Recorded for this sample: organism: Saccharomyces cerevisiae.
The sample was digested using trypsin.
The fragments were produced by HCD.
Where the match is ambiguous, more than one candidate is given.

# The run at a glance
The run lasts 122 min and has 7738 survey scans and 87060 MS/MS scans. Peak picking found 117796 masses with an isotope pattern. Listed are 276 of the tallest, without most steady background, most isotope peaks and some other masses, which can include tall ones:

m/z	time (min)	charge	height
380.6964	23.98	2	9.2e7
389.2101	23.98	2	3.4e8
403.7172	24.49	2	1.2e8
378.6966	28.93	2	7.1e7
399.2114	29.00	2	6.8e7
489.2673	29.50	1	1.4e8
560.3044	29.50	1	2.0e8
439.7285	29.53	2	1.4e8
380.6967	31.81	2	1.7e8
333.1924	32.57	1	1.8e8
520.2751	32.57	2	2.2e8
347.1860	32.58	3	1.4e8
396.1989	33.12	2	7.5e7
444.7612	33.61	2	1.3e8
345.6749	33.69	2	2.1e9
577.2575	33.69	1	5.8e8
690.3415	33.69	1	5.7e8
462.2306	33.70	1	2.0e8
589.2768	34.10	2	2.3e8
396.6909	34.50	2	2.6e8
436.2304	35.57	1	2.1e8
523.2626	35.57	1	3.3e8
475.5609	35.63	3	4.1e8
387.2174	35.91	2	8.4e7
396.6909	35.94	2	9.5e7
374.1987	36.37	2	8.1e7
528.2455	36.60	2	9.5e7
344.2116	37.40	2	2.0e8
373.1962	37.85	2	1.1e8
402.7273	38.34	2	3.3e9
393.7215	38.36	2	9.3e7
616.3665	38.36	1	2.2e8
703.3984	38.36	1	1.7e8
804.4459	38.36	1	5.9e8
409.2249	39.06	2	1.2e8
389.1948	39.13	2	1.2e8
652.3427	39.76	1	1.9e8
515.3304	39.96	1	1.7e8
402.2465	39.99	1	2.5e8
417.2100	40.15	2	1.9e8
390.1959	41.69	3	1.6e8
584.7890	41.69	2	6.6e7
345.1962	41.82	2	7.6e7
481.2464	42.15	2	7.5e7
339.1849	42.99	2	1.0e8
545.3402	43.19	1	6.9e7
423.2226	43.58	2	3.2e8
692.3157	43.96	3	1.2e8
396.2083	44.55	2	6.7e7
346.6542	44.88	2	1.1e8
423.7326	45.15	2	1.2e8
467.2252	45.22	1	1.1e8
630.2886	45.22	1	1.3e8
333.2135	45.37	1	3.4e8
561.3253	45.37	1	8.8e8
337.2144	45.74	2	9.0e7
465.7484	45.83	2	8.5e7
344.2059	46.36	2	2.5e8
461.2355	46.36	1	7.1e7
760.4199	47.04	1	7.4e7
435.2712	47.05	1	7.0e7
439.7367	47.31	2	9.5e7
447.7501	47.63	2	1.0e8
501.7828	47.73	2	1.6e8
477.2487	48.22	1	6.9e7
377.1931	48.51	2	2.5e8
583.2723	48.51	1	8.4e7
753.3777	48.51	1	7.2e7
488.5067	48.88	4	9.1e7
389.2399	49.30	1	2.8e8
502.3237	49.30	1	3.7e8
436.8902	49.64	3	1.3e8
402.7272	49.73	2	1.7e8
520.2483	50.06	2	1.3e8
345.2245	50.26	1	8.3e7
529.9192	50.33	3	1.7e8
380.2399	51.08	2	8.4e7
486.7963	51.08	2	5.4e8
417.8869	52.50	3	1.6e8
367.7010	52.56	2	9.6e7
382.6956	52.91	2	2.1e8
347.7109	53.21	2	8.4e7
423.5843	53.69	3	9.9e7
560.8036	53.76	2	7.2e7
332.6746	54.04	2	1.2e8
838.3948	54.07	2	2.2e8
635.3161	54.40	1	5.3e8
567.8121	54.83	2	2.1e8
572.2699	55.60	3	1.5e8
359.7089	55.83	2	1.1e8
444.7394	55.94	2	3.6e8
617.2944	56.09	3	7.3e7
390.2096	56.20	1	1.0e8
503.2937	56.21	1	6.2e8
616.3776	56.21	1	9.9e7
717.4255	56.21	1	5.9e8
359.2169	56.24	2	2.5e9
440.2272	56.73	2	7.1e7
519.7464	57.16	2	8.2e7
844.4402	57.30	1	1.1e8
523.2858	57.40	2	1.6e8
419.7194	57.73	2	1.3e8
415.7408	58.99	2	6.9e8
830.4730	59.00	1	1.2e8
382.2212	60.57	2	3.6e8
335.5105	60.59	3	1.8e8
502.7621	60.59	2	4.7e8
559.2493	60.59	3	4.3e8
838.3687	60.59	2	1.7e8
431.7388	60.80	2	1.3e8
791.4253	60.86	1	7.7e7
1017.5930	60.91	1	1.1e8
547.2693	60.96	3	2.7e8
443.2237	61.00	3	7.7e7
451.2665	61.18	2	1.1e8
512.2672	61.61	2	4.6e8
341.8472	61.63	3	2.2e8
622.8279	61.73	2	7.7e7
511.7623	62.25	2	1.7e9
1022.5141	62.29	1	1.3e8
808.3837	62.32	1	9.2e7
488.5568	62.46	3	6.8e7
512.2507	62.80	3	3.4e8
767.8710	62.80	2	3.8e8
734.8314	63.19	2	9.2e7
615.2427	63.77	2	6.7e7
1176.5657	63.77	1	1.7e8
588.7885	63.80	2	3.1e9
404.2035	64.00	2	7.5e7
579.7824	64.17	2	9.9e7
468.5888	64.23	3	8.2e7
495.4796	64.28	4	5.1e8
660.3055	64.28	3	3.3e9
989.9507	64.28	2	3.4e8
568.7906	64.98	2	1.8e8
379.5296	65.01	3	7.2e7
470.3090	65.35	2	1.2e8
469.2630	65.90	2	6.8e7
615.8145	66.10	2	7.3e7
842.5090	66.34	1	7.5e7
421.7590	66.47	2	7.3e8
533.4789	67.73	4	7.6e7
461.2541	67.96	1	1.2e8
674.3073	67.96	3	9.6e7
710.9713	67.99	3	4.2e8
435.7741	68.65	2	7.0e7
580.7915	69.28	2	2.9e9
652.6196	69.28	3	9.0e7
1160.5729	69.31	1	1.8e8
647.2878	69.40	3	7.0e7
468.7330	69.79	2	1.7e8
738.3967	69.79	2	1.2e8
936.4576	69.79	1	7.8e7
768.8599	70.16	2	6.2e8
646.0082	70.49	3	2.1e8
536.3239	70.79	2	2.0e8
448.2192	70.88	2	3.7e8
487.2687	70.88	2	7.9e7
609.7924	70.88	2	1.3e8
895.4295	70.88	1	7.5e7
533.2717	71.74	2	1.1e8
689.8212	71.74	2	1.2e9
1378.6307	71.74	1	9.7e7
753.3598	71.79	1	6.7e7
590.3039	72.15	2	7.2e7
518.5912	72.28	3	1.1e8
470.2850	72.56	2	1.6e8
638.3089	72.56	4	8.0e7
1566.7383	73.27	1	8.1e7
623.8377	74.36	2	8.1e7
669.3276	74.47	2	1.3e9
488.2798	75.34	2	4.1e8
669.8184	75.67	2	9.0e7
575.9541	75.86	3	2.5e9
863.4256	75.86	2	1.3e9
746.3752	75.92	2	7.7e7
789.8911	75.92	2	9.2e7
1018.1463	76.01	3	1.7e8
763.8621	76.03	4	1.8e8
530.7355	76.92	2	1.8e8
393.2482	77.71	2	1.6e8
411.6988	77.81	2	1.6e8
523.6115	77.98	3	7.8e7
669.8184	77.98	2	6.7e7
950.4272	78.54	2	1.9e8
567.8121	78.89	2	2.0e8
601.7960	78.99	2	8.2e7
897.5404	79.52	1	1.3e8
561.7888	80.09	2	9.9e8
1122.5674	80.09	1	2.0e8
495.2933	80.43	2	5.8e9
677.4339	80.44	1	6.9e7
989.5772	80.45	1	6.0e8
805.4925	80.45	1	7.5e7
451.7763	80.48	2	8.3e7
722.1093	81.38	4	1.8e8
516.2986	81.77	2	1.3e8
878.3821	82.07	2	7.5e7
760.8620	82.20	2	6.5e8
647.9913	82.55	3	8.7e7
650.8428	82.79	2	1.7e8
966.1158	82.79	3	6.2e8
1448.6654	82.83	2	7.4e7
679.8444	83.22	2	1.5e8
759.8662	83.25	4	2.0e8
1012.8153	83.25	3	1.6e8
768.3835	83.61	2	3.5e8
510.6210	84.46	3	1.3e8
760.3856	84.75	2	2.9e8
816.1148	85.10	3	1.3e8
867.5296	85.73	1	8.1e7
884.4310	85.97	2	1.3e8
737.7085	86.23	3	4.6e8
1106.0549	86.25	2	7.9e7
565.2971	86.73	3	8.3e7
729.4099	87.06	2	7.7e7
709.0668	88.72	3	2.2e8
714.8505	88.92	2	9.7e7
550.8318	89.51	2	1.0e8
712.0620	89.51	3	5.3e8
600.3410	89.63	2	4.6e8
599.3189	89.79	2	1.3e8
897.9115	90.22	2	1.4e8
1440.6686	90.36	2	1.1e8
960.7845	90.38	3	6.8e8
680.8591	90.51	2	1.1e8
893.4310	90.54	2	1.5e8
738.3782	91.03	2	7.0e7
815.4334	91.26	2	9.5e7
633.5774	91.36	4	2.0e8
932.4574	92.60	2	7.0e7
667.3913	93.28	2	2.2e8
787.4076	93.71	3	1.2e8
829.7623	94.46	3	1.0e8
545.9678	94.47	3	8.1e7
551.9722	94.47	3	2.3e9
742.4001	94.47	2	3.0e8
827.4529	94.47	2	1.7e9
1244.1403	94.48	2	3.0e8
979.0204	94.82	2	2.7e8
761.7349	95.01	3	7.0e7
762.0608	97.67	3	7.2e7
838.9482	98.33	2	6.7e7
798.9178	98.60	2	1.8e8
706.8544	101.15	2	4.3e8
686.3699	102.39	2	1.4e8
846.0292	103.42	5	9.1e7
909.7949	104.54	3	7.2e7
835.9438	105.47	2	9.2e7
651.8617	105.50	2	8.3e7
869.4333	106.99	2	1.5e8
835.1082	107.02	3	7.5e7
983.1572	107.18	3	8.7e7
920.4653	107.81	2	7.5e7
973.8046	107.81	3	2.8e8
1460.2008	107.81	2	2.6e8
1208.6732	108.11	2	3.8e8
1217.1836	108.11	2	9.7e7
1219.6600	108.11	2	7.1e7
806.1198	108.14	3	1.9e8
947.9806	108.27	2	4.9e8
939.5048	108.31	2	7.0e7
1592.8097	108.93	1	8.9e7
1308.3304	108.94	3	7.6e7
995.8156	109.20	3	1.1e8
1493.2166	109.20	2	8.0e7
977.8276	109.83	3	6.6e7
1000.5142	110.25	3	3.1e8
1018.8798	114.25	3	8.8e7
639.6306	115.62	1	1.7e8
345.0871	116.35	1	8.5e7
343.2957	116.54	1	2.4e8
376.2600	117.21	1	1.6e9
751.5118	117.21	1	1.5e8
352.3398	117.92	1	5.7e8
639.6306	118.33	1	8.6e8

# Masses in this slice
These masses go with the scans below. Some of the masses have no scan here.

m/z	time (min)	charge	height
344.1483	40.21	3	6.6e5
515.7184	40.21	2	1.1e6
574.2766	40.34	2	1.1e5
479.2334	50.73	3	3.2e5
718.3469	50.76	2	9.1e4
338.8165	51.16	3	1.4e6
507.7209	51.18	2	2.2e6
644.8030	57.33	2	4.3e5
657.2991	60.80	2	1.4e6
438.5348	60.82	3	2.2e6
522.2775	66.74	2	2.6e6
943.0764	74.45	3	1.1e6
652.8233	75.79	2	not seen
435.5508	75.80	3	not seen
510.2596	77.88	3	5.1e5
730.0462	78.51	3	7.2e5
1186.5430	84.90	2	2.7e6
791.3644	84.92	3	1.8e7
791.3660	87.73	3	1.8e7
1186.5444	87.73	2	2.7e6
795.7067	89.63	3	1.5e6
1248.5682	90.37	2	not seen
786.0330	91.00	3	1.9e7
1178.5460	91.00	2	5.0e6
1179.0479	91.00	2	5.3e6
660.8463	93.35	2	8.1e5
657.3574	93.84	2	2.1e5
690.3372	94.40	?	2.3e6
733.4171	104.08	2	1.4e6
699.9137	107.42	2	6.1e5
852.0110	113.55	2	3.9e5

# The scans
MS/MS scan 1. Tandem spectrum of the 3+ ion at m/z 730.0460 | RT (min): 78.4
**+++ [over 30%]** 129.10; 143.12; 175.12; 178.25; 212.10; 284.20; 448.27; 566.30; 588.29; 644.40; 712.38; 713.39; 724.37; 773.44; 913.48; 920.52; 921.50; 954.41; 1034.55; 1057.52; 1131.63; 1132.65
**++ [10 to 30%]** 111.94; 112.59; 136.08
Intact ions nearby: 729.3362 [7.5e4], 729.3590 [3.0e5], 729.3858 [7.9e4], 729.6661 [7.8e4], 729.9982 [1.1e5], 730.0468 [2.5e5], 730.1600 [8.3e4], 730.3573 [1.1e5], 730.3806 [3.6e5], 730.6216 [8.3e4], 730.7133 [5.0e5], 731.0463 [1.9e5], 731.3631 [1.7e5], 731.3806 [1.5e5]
Proposed sequence: KDLGQTVEGEPNFEIDIKR
Probability: 0.90
Fragment assignments: 566.30 y9^2+; 1131.63 y9; 1057.52 b10; 773.44 y6; 920.52 y7; 724.37 precursor-17^3+; 1034.55 y8; 212.10 internal PN; 644.40 y5; 175.12 y1

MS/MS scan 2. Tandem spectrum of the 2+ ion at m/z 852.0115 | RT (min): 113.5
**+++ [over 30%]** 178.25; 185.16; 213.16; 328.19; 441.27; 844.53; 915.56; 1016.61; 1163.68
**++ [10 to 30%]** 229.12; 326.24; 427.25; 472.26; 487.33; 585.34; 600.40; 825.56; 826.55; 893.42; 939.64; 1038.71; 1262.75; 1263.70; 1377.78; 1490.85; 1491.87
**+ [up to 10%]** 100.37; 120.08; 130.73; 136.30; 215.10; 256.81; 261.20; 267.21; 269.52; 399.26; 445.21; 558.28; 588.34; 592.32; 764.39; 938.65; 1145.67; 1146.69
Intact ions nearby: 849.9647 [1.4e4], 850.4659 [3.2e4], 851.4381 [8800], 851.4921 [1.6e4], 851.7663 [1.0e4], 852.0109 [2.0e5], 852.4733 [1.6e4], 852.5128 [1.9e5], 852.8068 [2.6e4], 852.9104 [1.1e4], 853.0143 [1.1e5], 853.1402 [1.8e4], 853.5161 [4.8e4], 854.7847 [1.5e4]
Proposed sequence: LVLDVFTAPFLNLLK
Probability: 0.99
Fragment assignments: 844.53 y7; 1163.68 y10; 213.16 b2; 1016.61 y9; 185.16 a2; 328.19 internal VLD; 441.27 b4; 915.56 y8; 1377.78 y12; 1262.75 y11; 487.33 y4; 1490.85 y13; 427.25 internal VLDV; 585.34 internal PFLNL; 229.12 internal LD; 472.26 internal PFLN; 326.24 b3; 600.40 y5; 1145.67 y10-18; 120.08 immonium F; 215.10 internal DV

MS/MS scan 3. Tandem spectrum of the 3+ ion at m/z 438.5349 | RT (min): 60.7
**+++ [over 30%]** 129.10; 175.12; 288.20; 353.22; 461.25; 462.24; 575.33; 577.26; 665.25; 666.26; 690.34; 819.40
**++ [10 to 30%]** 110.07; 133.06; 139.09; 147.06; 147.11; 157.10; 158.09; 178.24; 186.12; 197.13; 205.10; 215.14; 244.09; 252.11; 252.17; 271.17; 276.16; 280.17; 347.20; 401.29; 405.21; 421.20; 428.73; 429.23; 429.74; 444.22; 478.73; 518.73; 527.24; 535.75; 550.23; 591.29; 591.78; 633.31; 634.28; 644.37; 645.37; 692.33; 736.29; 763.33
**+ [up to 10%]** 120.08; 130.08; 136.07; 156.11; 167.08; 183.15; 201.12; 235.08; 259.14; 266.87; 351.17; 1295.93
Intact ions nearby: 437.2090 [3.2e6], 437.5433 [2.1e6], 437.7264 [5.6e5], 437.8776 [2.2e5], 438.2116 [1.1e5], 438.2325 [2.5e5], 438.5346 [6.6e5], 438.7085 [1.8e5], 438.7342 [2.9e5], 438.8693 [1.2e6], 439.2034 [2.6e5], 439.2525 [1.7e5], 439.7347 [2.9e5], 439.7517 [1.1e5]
Proposed sequence: DQNHEDC[+71.0371]LLR
Probability: 0.90
Fragment assignments: 288.20 y2; 175.12 y1; 819.40 y6; 575.33 y4; 401.29 y3; 478.73 y7^2+; 535.75 y8^2+; 158.09 y1-17; 527.24 y8-17^2+; 110.07 immonium H; 244.09 b2; 271.17 y2-17

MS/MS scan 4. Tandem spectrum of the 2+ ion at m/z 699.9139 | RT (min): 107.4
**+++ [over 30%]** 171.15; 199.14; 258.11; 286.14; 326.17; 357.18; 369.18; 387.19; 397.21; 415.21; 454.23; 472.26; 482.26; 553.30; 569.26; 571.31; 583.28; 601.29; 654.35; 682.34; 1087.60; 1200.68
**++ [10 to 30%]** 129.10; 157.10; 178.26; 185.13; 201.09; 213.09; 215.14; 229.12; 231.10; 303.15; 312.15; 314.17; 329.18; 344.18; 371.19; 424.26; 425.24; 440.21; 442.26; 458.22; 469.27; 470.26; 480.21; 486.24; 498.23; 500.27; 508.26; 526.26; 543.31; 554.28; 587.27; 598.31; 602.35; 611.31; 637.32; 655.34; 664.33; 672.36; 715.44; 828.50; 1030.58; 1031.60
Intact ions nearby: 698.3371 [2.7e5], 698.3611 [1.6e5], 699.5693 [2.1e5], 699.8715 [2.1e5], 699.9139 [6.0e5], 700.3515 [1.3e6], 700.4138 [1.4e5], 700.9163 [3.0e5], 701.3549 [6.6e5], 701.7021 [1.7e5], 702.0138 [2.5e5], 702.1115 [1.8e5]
Proposed sequence: VVLGSDLLNDILK
Probability: 0.99
Fragment assignments: 1087.60 y10; 1200.68 y11; 553.30 b6-18; 171.15 a2; 199.14 b2; 571.31 b6; 543.31 a6; 715.44 y6; 602.35 y5; 1030.58 y9; 129.10 y1-18

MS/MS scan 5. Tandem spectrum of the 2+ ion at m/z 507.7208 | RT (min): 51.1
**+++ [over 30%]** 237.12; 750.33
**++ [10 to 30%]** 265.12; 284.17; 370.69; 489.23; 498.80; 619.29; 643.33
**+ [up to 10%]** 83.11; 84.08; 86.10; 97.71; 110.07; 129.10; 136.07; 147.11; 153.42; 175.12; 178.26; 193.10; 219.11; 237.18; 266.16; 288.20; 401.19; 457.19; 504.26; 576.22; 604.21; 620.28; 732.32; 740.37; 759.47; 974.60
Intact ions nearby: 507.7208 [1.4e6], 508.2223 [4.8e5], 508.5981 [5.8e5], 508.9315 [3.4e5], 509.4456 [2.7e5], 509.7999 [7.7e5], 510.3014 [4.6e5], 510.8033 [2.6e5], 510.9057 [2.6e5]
Proposed sequence: TYMDGYHK
Probability: 0.99
Fragment assignments: 237.12 a2; 750.33 y6; 265.12 b2; 619.29 y5; 284.17 y2; 136.07 immonium Y; 504.26 y4; 129.10 y1-18; 110.07 immonium H; 147.11 y1; 457.19 y7^2+; 732.32 y6-18; 84.08 immonium K-17

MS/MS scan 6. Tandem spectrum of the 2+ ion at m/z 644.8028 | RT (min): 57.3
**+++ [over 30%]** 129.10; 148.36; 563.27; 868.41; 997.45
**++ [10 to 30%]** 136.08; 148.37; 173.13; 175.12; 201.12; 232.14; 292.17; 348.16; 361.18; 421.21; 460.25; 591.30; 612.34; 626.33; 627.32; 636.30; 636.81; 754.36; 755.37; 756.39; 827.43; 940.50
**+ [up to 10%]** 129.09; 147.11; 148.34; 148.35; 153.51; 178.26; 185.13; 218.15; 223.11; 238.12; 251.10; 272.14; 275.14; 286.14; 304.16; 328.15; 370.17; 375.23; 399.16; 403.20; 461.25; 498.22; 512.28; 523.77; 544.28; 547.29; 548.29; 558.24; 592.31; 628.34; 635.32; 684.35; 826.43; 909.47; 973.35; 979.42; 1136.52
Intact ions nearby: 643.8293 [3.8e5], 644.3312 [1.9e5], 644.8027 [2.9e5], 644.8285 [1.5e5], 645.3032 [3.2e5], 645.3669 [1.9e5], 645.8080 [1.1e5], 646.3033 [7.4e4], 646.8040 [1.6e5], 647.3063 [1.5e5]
Proposed sequence: YKENYMVEGR
Probability: 0.99
Fragment assignments: 997.45 y8; 563.27 y9^2+; 868.41 y7; 175.12 y1; 292.17 b2; 591.30 y5; 232.14 y2; 636.81 precursor-17^2+ isotope; 460.25 y4; 421.21 b3; 754.36 y6; 636.30 precursor-17^2+; 361.18 y3; 136.08 immonium Y; 275.14 b2-17; 979.42 y8-18; 286.14 internal VEG; 403.20 b3-18

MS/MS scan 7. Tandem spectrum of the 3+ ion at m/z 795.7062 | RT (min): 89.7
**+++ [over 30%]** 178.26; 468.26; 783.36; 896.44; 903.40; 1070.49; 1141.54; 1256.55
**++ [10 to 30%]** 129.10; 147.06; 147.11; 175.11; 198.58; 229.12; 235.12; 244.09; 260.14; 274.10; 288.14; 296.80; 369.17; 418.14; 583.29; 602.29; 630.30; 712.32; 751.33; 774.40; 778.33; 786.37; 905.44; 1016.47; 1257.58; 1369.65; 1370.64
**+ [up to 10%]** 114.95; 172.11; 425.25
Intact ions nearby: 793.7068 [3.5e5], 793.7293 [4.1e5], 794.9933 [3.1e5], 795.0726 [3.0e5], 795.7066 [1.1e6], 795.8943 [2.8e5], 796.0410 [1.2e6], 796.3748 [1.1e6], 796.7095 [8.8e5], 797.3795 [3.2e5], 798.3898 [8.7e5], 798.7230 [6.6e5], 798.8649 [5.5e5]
Proposed sequence: IC[+71.0371]DQVSDAILDAC[+71.0371]LAEDPHSK
Probability: 0.90
Fragment assignments: 468.26 y4; 783.36 y7; 896.44 y8; 1256.55 y11; 1070.49 y9; 1141.54 y10; 903.40 b8; 1369.65 y12; 288.14 b2; 583.29 y5; 1016.47 b9; 260.14 a2; 274.10 internal SDA; 712.32 y6; 602.29 a5; 418.14 internal C[+71.0371]DQ; 630.30 b5; 244.09 internal DQ; 129.10 y1-18; 147.11 y1; 229.12 internal LD

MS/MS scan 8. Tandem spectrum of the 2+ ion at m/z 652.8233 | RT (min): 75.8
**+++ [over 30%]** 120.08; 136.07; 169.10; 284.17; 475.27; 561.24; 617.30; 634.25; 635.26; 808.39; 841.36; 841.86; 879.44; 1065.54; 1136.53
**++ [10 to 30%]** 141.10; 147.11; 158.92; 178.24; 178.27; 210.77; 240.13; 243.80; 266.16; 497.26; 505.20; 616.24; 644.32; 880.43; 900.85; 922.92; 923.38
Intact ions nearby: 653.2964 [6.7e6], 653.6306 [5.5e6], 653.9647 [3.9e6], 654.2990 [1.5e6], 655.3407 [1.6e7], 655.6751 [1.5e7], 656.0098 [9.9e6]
Proposed sequence: APAWAAFDGKDR
Probability: 0.99
Fragment assignments: 879.44 y8; 808.39 y7; 1136.53 y10; 120.08 immonium F; 617.30 y11^2+; 475.27 y4; 169.10 b2; 240.13 b3; 497.26 b5; 141.10 a2

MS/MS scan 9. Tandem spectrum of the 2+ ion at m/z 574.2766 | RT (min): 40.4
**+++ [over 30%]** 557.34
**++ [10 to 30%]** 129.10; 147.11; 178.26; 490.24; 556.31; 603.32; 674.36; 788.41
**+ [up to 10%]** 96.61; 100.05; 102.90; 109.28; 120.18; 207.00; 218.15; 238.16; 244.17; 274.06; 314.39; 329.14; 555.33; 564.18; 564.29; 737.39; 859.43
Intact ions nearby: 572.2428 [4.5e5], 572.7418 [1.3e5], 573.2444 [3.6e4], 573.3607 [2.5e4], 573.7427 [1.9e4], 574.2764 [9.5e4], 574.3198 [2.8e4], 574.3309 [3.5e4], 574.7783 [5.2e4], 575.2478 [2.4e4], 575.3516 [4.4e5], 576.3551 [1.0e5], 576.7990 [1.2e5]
Proposed sequence: SSNANALNNSR
Probability: 0.98
Fragment assignments: 788.41 y7; 603.32 y5; 490.24 y4; 674.36 y6; 859.43 y8

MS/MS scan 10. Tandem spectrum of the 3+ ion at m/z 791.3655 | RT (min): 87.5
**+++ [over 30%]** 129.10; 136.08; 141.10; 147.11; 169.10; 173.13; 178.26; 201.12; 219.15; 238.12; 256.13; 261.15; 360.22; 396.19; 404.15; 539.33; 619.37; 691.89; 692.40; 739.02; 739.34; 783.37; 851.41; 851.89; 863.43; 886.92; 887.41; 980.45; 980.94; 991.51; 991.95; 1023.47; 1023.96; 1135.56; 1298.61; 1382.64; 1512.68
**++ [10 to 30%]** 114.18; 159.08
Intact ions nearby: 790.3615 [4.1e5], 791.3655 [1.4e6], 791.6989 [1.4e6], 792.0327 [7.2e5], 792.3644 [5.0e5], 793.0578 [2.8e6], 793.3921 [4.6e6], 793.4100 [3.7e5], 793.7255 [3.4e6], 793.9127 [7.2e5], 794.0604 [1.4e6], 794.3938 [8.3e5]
Proposed sequence: GTPASWASMNAYSGHSFIM[Oxidation]VNK
Probability: 0.90
Fragment assignments: 256.13 b3; 261.15 y2; 886.92 y16^2+; 1135.56 y10; 1023.47 y18^2+; 129.10 y1-18; 238.12 b3-18; 991.51 y8; 1298.61 y11; 360.22 y3; 147.11 y1; 396.19 b5-18; 136.08 immonium Y; 159.08 b2

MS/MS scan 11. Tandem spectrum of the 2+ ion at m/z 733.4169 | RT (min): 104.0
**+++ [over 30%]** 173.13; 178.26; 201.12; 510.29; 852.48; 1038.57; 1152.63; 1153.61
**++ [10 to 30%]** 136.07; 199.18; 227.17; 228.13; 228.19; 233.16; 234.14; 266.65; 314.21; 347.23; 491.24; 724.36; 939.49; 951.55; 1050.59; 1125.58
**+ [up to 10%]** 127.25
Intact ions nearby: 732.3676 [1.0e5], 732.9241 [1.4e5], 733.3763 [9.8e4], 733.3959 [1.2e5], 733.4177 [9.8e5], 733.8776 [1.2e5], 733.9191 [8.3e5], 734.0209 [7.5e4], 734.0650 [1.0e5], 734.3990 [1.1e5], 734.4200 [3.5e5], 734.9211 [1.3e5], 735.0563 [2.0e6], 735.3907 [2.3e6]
Proposed sequence: SLLNSVTQLYLSK
Probability: 0.99
Fragment assignments: 201.12 b2; 852.48 y7; 173.13 a2; 1152.63 y10; 1038.57 y9; 510.29 y4; 951.55 y8; 228.13 internal LN; 227.17 internal LL; 234.14 y2; 347.23 y3; 314.21 b3; 136.07 immonium Y

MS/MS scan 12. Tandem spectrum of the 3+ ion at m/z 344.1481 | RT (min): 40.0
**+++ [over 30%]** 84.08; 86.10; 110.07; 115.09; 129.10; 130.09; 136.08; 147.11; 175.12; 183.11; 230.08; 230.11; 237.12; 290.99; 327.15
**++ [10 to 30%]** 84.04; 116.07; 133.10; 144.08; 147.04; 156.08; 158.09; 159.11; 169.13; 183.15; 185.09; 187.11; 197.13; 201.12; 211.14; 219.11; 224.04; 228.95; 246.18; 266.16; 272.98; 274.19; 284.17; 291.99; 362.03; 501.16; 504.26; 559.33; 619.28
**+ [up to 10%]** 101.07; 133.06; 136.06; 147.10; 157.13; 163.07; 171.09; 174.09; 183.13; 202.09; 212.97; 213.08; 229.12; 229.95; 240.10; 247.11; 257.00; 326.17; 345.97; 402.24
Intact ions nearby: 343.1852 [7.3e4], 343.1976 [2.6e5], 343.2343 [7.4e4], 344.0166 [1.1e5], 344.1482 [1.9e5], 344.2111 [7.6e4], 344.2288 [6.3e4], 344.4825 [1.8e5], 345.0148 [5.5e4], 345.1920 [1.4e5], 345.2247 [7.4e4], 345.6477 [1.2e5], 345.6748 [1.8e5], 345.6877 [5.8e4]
Compared with scan 5, the neutral mass is about 16.00 Da heavier. The peaks in common include scan 5's y1, y2, y4 and y5.
Proposed sequence: TYM[Oxidation]DGYHK
Probability: 0.98
Fragment assignments: 136.08 immonium Y; 129.10 y1-18; 147.11 y1; 84.08 immonium K-17; 110.07 immonium H; 130.09 y1-17; 237.12 a2; 504.26 y4; 619.28 y5; 284.17 y2; 266.16 y2-18; 247.11 b2-18

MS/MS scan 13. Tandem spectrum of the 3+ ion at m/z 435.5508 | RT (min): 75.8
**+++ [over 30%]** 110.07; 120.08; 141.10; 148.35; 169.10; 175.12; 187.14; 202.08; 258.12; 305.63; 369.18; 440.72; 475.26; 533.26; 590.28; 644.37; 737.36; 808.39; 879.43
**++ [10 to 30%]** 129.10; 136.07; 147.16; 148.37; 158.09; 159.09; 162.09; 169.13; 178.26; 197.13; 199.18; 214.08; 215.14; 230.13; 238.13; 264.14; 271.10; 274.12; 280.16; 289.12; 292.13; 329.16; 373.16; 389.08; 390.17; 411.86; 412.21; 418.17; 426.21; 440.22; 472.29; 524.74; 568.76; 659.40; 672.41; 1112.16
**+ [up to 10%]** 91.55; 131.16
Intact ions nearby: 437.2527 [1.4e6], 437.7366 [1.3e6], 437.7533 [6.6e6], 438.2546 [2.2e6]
The same neutral mass as scan 8, in a different charge state and at about the same time. Shared peaks include that scan's b2, y4, y7 and y8.
Proposed sequence: APAWAAFDGKDR
Probability: 0.99
Fragment assignments: 120.08 immonium F; 879.43 y8; 175.12 y1; 141.10 a2; 808.39 y7; 169.10 b2; 590.28 y5; 475.26 y4; 258.12 internal AW; 737.36 y6; 533.26 y9^2+; 369.18 y6^2+; 230.13 internal AW-28; 238.13 y4^2+; 159.09 immonium W; 440.22 y8^2+; 426.21 b4; 329.16 internal AWA; 524.74 y9-17^2+; 158.09 y1-17

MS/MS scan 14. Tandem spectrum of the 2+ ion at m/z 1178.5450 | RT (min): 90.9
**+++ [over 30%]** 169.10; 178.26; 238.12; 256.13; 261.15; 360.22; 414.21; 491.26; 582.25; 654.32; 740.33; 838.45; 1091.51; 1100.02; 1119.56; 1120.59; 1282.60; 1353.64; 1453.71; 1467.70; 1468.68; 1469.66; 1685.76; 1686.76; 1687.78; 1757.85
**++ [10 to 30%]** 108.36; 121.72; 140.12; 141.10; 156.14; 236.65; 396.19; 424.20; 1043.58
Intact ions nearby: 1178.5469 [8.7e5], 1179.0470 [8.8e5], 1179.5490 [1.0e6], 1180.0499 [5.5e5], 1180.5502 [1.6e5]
Relative to scan 10, this peptide measures about 16.00 Da lighter. Shared peaks include that scan's b3, y2 and y3. Shifted by that mass: that scan's y10 to 1119.56.
Proposed sequence: GTPASWASMNAYSGHSFIMVNK
Probability: 0.90
Fragment assignments: 261.15 y2; 491.26 y4; 256.13 b3; 1686.76 y15 isotope; 238.12 b3-18; 1685.76 y15; 169.10 internal PA; 1119.56 y10; 360.22 y3; 838.45 y7; 1467.70 y13; 740.33 b8-18; 141.10 internal PA-28

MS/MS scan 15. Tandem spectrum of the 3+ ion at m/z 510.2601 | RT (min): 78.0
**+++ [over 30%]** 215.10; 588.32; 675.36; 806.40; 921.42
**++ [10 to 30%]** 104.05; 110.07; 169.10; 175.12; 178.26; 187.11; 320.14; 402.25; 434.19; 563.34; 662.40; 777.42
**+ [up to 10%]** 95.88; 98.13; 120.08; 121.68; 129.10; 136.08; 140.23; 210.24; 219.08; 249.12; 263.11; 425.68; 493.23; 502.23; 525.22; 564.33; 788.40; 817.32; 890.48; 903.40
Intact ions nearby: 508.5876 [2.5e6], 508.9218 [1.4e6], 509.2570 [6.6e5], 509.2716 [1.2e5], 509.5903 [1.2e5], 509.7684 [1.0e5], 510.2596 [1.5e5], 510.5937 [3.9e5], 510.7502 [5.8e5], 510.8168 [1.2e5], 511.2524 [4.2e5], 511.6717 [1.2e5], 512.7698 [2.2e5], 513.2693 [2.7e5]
Proposed sequence: HYSHNLDVFQLR
Probability: 0.99
Fragment assignments: 175.12 y1; 777.42 y6; 320.14 b5^2+; 434.19 b7^2+; 563.34 y4; 662.40 y5; 110.07 immonium H; 136.08 immonium Y; 425.68 b7-17^2+; 525.22 b4; 263.11 b4^2+; 120.08 immonium F
Probable second peptide in the scan: VDMSWQVR (2+, m/z 510.75): 215.10 b2; 402.25 y3; 588.32 y4; 675.36 y5; 806.40 y6; 921.42 y7

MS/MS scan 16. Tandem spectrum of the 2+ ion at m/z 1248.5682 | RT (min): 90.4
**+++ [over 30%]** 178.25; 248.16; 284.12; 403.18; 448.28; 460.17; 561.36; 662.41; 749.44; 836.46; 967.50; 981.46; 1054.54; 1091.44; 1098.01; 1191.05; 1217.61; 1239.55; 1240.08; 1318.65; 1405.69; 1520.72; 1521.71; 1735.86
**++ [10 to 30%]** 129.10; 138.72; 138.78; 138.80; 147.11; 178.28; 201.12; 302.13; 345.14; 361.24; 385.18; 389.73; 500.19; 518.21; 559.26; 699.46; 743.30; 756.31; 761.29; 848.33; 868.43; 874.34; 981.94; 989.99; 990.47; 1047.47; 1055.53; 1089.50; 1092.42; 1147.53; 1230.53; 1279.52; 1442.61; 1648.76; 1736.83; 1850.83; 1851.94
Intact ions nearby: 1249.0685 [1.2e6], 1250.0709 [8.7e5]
Proposed sequence: DSVTDQDSKDSTYSMSSTLSLTK
Probability: 0.99
Fragment assignments: 448.28 y4; 1054.54 y10; 1520.72 y14; 1239.55 precursor-18^2+; 248.16 y2; 1405.69 y13; 1240.08 precursor-17^2+; 836.46 y8; 1217.61 y11; 1091.44 b10; 284.12 b3-18; 1735.86 y16; 561.36 y5; 967.50 y9; 460.17 internal TDQD; 403.18 b4; 662.41 y6; 749.44 y7; 1098.01 y20^2+; 981.46 y18-17^2+; 1318.65 y12; 1191.05 y22^2+; 761.29 b7; 361.24 y3; 989.99 y18^2+; 1279.52 b12; 1047.47 y19^2+; 1850.83 y17; 1442.61 b13; 1089.50 y20-17^2+; 518.21 b5; 756.31 b14-18^2+; 129.10 y1-18; 868.43 y16^2+; 385.18 b4-18; 345.14 internal TDQ; 848.33 b8; 1147.53 y21^2+; 302.13 b3; 743.30 b7-18; 874.34 b16^2+; 201.12 internal VT; 147.11 y1

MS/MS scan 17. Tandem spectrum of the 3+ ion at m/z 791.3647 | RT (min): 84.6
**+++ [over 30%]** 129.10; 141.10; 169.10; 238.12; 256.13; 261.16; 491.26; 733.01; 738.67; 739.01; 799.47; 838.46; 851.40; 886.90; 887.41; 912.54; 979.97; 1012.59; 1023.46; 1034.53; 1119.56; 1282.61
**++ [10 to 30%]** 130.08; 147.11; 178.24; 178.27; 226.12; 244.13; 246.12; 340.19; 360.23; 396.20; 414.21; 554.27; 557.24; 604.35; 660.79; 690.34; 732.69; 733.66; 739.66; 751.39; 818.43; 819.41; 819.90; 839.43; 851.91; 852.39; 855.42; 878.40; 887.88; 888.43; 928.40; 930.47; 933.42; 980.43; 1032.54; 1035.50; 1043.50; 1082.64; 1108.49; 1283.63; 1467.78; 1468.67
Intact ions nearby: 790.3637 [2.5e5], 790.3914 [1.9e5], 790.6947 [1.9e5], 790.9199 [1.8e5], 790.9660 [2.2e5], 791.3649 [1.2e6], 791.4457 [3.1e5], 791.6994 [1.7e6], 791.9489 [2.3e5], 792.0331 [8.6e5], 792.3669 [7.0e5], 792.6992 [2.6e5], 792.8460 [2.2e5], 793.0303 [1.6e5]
The same precursor as scan 10, but 3 min earlier. A modification may sit on another residue here, which would move the fragments between the two sites. Shared peaks include that scan's b3, y1, y2, y3 and y18^2+.
Proposed sequence: GTPASWASM[Oxidation]NAYSGHSFIMVNK
Probability: 0.99
Fragment assignments: 261.16 y2; 739.01 y20^3+ isotope; 256.13 b3; 1119.56 y10; 887.41 y16^2+ isotope; 851.40 y15^2+; 1282.61 y11; 1023.46 y18^2+; 238.12 b3-18; 738.67 y20^3+; 491.26 y4; 886.90 y16^2+; 838.46 y7; 129.10 y1-18; 360.23 y3; 147.11 y1; 1032.54 y9; 878.40 y16-17^2+; 604.35 y5; 130.08 y1-17; 244.13 y2-17

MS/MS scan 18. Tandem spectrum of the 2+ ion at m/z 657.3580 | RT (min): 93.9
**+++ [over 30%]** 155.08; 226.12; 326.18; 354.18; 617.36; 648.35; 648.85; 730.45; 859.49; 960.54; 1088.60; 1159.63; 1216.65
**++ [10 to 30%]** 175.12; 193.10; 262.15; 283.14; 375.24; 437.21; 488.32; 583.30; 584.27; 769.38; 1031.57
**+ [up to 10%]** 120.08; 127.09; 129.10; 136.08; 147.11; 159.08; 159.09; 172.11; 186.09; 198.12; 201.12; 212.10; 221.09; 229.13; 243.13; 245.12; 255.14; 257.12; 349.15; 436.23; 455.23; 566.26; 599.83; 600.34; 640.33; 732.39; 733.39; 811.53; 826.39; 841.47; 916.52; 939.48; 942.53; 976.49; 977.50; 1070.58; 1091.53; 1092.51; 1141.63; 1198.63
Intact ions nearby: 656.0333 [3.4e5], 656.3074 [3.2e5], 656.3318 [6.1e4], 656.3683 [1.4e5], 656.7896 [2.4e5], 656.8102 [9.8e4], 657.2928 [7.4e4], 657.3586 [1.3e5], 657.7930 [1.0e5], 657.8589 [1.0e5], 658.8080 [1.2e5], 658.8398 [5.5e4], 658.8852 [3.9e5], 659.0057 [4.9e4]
Proposed sequence: PGAGATEIELISR
Probability: 0.99
Fragment assignments: 960.54 y8; 1216.65 y12; 1088.60 y10; 155.08 b2; 859.49 y7; 226.12 b3; 730.45 y6; 1159.63 y11; 354.18 b5; 617.36 y5; 326.18 a5; 648.85 precursor-18^2+ isotope; 648.35 precursor-18^2+; 1031.57 y9; 283.14 b4; 488.32 y4; 262.15 y2; 175.12 y1; 375.24 y3; 437.21 b6-18; 939.48 b10; 198.12 a3; 127.09 a2; 826.39 b9; 566.26 b7-18; 257.12 internal GAGA; 600.34 y5-17; 255.14 a4; 1070.58 y10-18; 186.09 internal GAG; 942.53 y8-18; 1141.63 y11-18; 245.12 y2-17; 243.13 internal EI; 455.23 b6; 201.12 internal IS; 599.83 y12-18^2+

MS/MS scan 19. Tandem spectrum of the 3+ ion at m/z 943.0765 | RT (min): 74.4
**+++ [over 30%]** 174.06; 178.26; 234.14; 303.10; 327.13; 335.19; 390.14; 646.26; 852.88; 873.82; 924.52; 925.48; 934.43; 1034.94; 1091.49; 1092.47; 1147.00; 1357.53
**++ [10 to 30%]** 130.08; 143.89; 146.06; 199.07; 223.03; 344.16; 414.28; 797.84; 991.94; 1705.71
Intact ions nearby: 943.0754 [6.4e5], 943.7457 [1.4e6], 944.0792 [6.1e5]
Proposed sequence: unknown

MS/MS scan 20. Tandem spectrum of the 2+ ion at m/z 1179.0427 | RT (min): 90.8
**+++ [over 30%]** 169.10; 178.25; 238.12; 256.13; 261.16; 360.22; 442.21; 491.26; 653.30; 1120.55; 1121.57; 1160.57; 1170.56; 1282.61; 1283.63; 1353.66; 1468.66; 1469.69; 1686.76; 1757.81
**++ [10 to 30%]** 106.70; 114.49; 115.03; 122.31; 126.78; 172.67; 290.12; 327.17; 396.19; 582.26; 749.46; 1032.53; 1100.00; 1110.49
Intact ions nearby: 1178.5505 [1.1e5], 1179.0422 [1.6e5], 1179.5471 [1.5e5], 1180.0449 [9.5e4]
Compared with scan 14, this peptide measures about 1.00 Da heavier. The peaks in common include that scan's b3, y2, y3 and y4. Moved by the same mass: scan 14's y15 to 1686.76.
Proposed sequence: GTPASWASMN[Deamidated]AYSGHSFIMVNK
Probability: 0.98
Fragment assignments: 261.16 y2; 256.13 b3; 491.26 y4; 1353.66 y12; 1686.76 y15; 238.12 b3-18; 1757.81 y16; 360.22 y3; 169.10 internal PA; 653.30 b7-18; 1282.61 y11; 582.26 b6-18; 1032.53 y9; 1100.00 y20^2+; 396.19 b5-18; 327.17 b4

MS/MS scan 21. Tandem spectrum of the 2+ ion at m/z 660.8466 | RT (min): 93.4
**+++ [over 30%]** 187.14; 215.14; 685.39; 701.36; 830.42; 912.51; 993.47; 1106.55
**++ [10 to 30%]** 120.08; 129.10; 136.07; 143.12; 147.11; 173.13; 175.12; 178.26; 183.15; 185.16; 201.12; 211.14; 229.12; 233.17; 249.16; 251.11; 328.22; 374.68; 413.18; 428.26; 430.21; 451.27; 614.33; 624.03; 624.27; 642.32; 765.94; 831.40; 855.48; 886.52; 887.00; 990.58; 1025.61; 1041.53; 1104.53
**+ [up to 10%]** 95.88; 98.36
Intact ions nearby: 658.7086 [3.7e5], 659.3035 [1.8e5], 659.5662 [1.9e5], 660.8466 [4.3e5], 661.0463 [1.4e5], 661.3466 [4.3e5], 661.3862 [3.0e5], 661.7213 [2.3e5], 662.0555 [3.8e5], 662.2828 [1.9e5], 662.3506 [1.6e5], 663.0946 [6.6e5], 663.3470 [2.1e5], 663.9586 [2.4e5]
Proposed sequence: TLLYESYLYR
Probability: 0.99
Fragment assignments: 993.47 y7; 187.14 a2; 215.14 b2; 1106.55 y8; 830.42 y6; 701.36 y5; 136.07 immonium Y; 175.12 y1; 328.22 b3; 614.33 y4; 451.27 y3

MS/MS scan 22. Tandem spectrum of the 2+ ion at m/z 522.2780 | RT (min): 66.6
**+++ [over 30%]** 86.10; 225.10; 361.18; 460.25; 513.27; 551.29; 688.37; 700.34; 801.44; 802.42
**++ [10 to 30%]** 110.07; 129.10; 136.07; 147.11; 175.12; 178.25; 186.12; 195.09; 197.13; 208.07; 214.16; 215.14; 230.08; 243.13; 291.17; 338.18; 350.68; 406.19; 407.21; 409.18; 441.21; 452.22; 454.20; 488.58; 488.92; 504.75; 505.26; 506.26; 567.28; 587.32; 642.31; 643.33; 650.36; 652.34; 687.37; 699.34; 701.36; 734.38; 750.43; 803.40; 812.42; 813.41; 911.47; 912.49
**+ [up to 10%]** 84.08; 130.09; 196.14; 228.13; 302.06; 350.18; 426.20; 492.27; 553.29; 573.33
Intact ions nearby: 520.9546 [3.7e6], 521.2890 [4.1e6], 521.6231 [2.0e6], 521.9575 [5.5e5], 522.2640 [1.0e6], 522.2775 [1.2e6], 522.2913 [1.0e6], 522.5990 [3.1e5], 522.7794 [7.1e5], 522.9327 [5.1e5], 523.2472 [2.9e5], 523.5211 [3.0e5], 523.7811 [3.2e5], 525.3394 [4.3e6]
Proposed sequence: QLDNIVGER
Probability: 0.80
Runners-up: other - 0.20
Fragment assignments: 513.27 precursor-18^2+; 460.25 y4; 361.18 y3; 86.10 immonium L/I; 175.12 y1; 214.16 a2; 567.28 b5-17; 687.37 y6; 573.33 y5

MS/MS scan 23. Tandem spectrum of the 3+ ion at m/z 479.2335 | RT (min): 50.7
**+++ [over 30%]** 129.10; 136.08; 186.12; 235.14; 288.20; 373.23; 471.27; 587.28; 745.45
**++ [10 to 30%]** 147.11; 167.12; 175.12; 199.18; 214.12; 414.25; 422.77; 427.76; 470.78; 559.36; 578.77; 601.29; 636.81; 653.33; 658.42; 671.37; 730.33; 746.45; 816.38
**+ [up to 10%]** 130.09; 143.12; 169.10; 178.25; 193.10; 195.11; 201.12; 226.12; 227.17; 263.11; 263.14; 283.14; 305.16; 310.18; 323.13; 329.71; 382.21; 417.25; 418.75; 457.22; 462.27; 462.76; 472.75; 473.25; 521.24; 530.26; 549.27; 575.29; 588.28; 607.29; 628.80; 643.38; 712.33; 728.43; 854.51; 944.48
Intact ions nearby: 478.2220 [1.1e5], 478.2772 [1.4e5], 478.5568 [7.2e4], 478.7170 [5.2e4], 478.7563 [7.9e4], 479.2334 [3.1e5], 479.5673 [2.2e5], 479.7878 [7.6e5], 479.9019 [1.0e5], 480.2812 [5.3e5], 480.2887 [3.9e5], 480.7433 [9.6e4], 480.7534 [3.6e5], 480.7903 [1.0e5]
Proposed sequence: YVNDKYSQQYK
Probability: 0.99
Fragment assignments: 136.08 immonium Y; 235.14 a2; 587.28 y9^2+; 129.10 y1-18; 816.38 y6; 636.81 y10^2+; 653.33 y5; 147.11 y1; 578.77 y9-17^2+; 263.14 b2; 130.09 y1-17; 473.25 y7^2+ isotope; 530.26 y8^2+; 472.75 y7^2+; 944.48 y7; 310.18 y2; 549.27 y4-17

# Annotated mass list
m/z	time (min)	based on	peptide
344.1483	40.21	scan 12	TYM[Oxidation]DGYHK
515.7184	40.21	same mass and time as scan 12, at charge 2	TYM[Oxidation]DGYHK
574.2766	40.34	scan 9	SSNANALNNSR
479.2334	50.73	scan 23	YVNDKYSQQYK
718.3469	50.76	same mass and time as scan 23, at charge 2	YVNDKYSQQYK
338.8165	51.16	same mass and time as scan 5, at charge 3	TYMDGYHK
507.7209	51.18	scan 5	TYMDGYHK
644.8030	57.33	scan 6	YKENYMVEGR
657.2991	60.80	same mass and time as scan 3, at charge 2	DQNHEDC[+71.0371]LLR
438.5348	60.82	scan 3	DQNHEDC[+71.0371]LLR
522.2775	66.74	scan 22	QLDNIVGER (uncertain)
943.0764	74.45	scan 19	unassigned
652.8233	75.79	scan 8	APAWAAFDGKDR
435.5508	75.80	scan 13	APAWAAFDGKDR
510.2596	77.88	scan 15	HYSHNLDVFQLR
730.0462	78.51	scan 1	KDLGQTVEGEPNFEIDIKR
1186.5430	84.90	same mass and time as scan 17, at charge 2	GTPASWASM[Oxidation]NAYSGHSFIMVNK
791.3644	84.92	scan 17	GTPASWASM[Oxidation]NAYSGHSFIMVNK
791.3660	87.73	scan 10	GTPASWASMNAYSGHSFIM[Oxidation]VNK
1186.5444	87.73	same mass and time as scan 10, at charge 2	GTPASWASMNAYSGHSFIM[Oxidation]VNK
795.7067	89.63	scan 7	IC[+71.0371]DQVSDAILDAC[+71.0371]LAEDPHSK
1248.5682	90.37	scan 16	DSVTDQDSKDSTYSMSSTLSLTK
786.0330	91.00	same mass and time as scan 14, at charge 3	GTPASWASMNAYSGHSFIMVNK
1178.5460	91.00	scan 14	GTPASWASMNAYSGHSFIMVNK
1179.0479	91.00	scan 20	GTPASWASMN[Deamidated]AYSGHSFIMVNK
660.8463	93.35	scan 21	TLLYESYLYR
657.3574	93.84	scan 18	PGAGATEIELISR
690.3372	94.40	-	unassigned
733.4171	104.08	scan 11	SLLNSVTQLYLSK
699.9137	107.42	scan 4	VVLGSDLLNDILK
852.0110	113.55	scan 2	LVLDVFTAPFLNLLK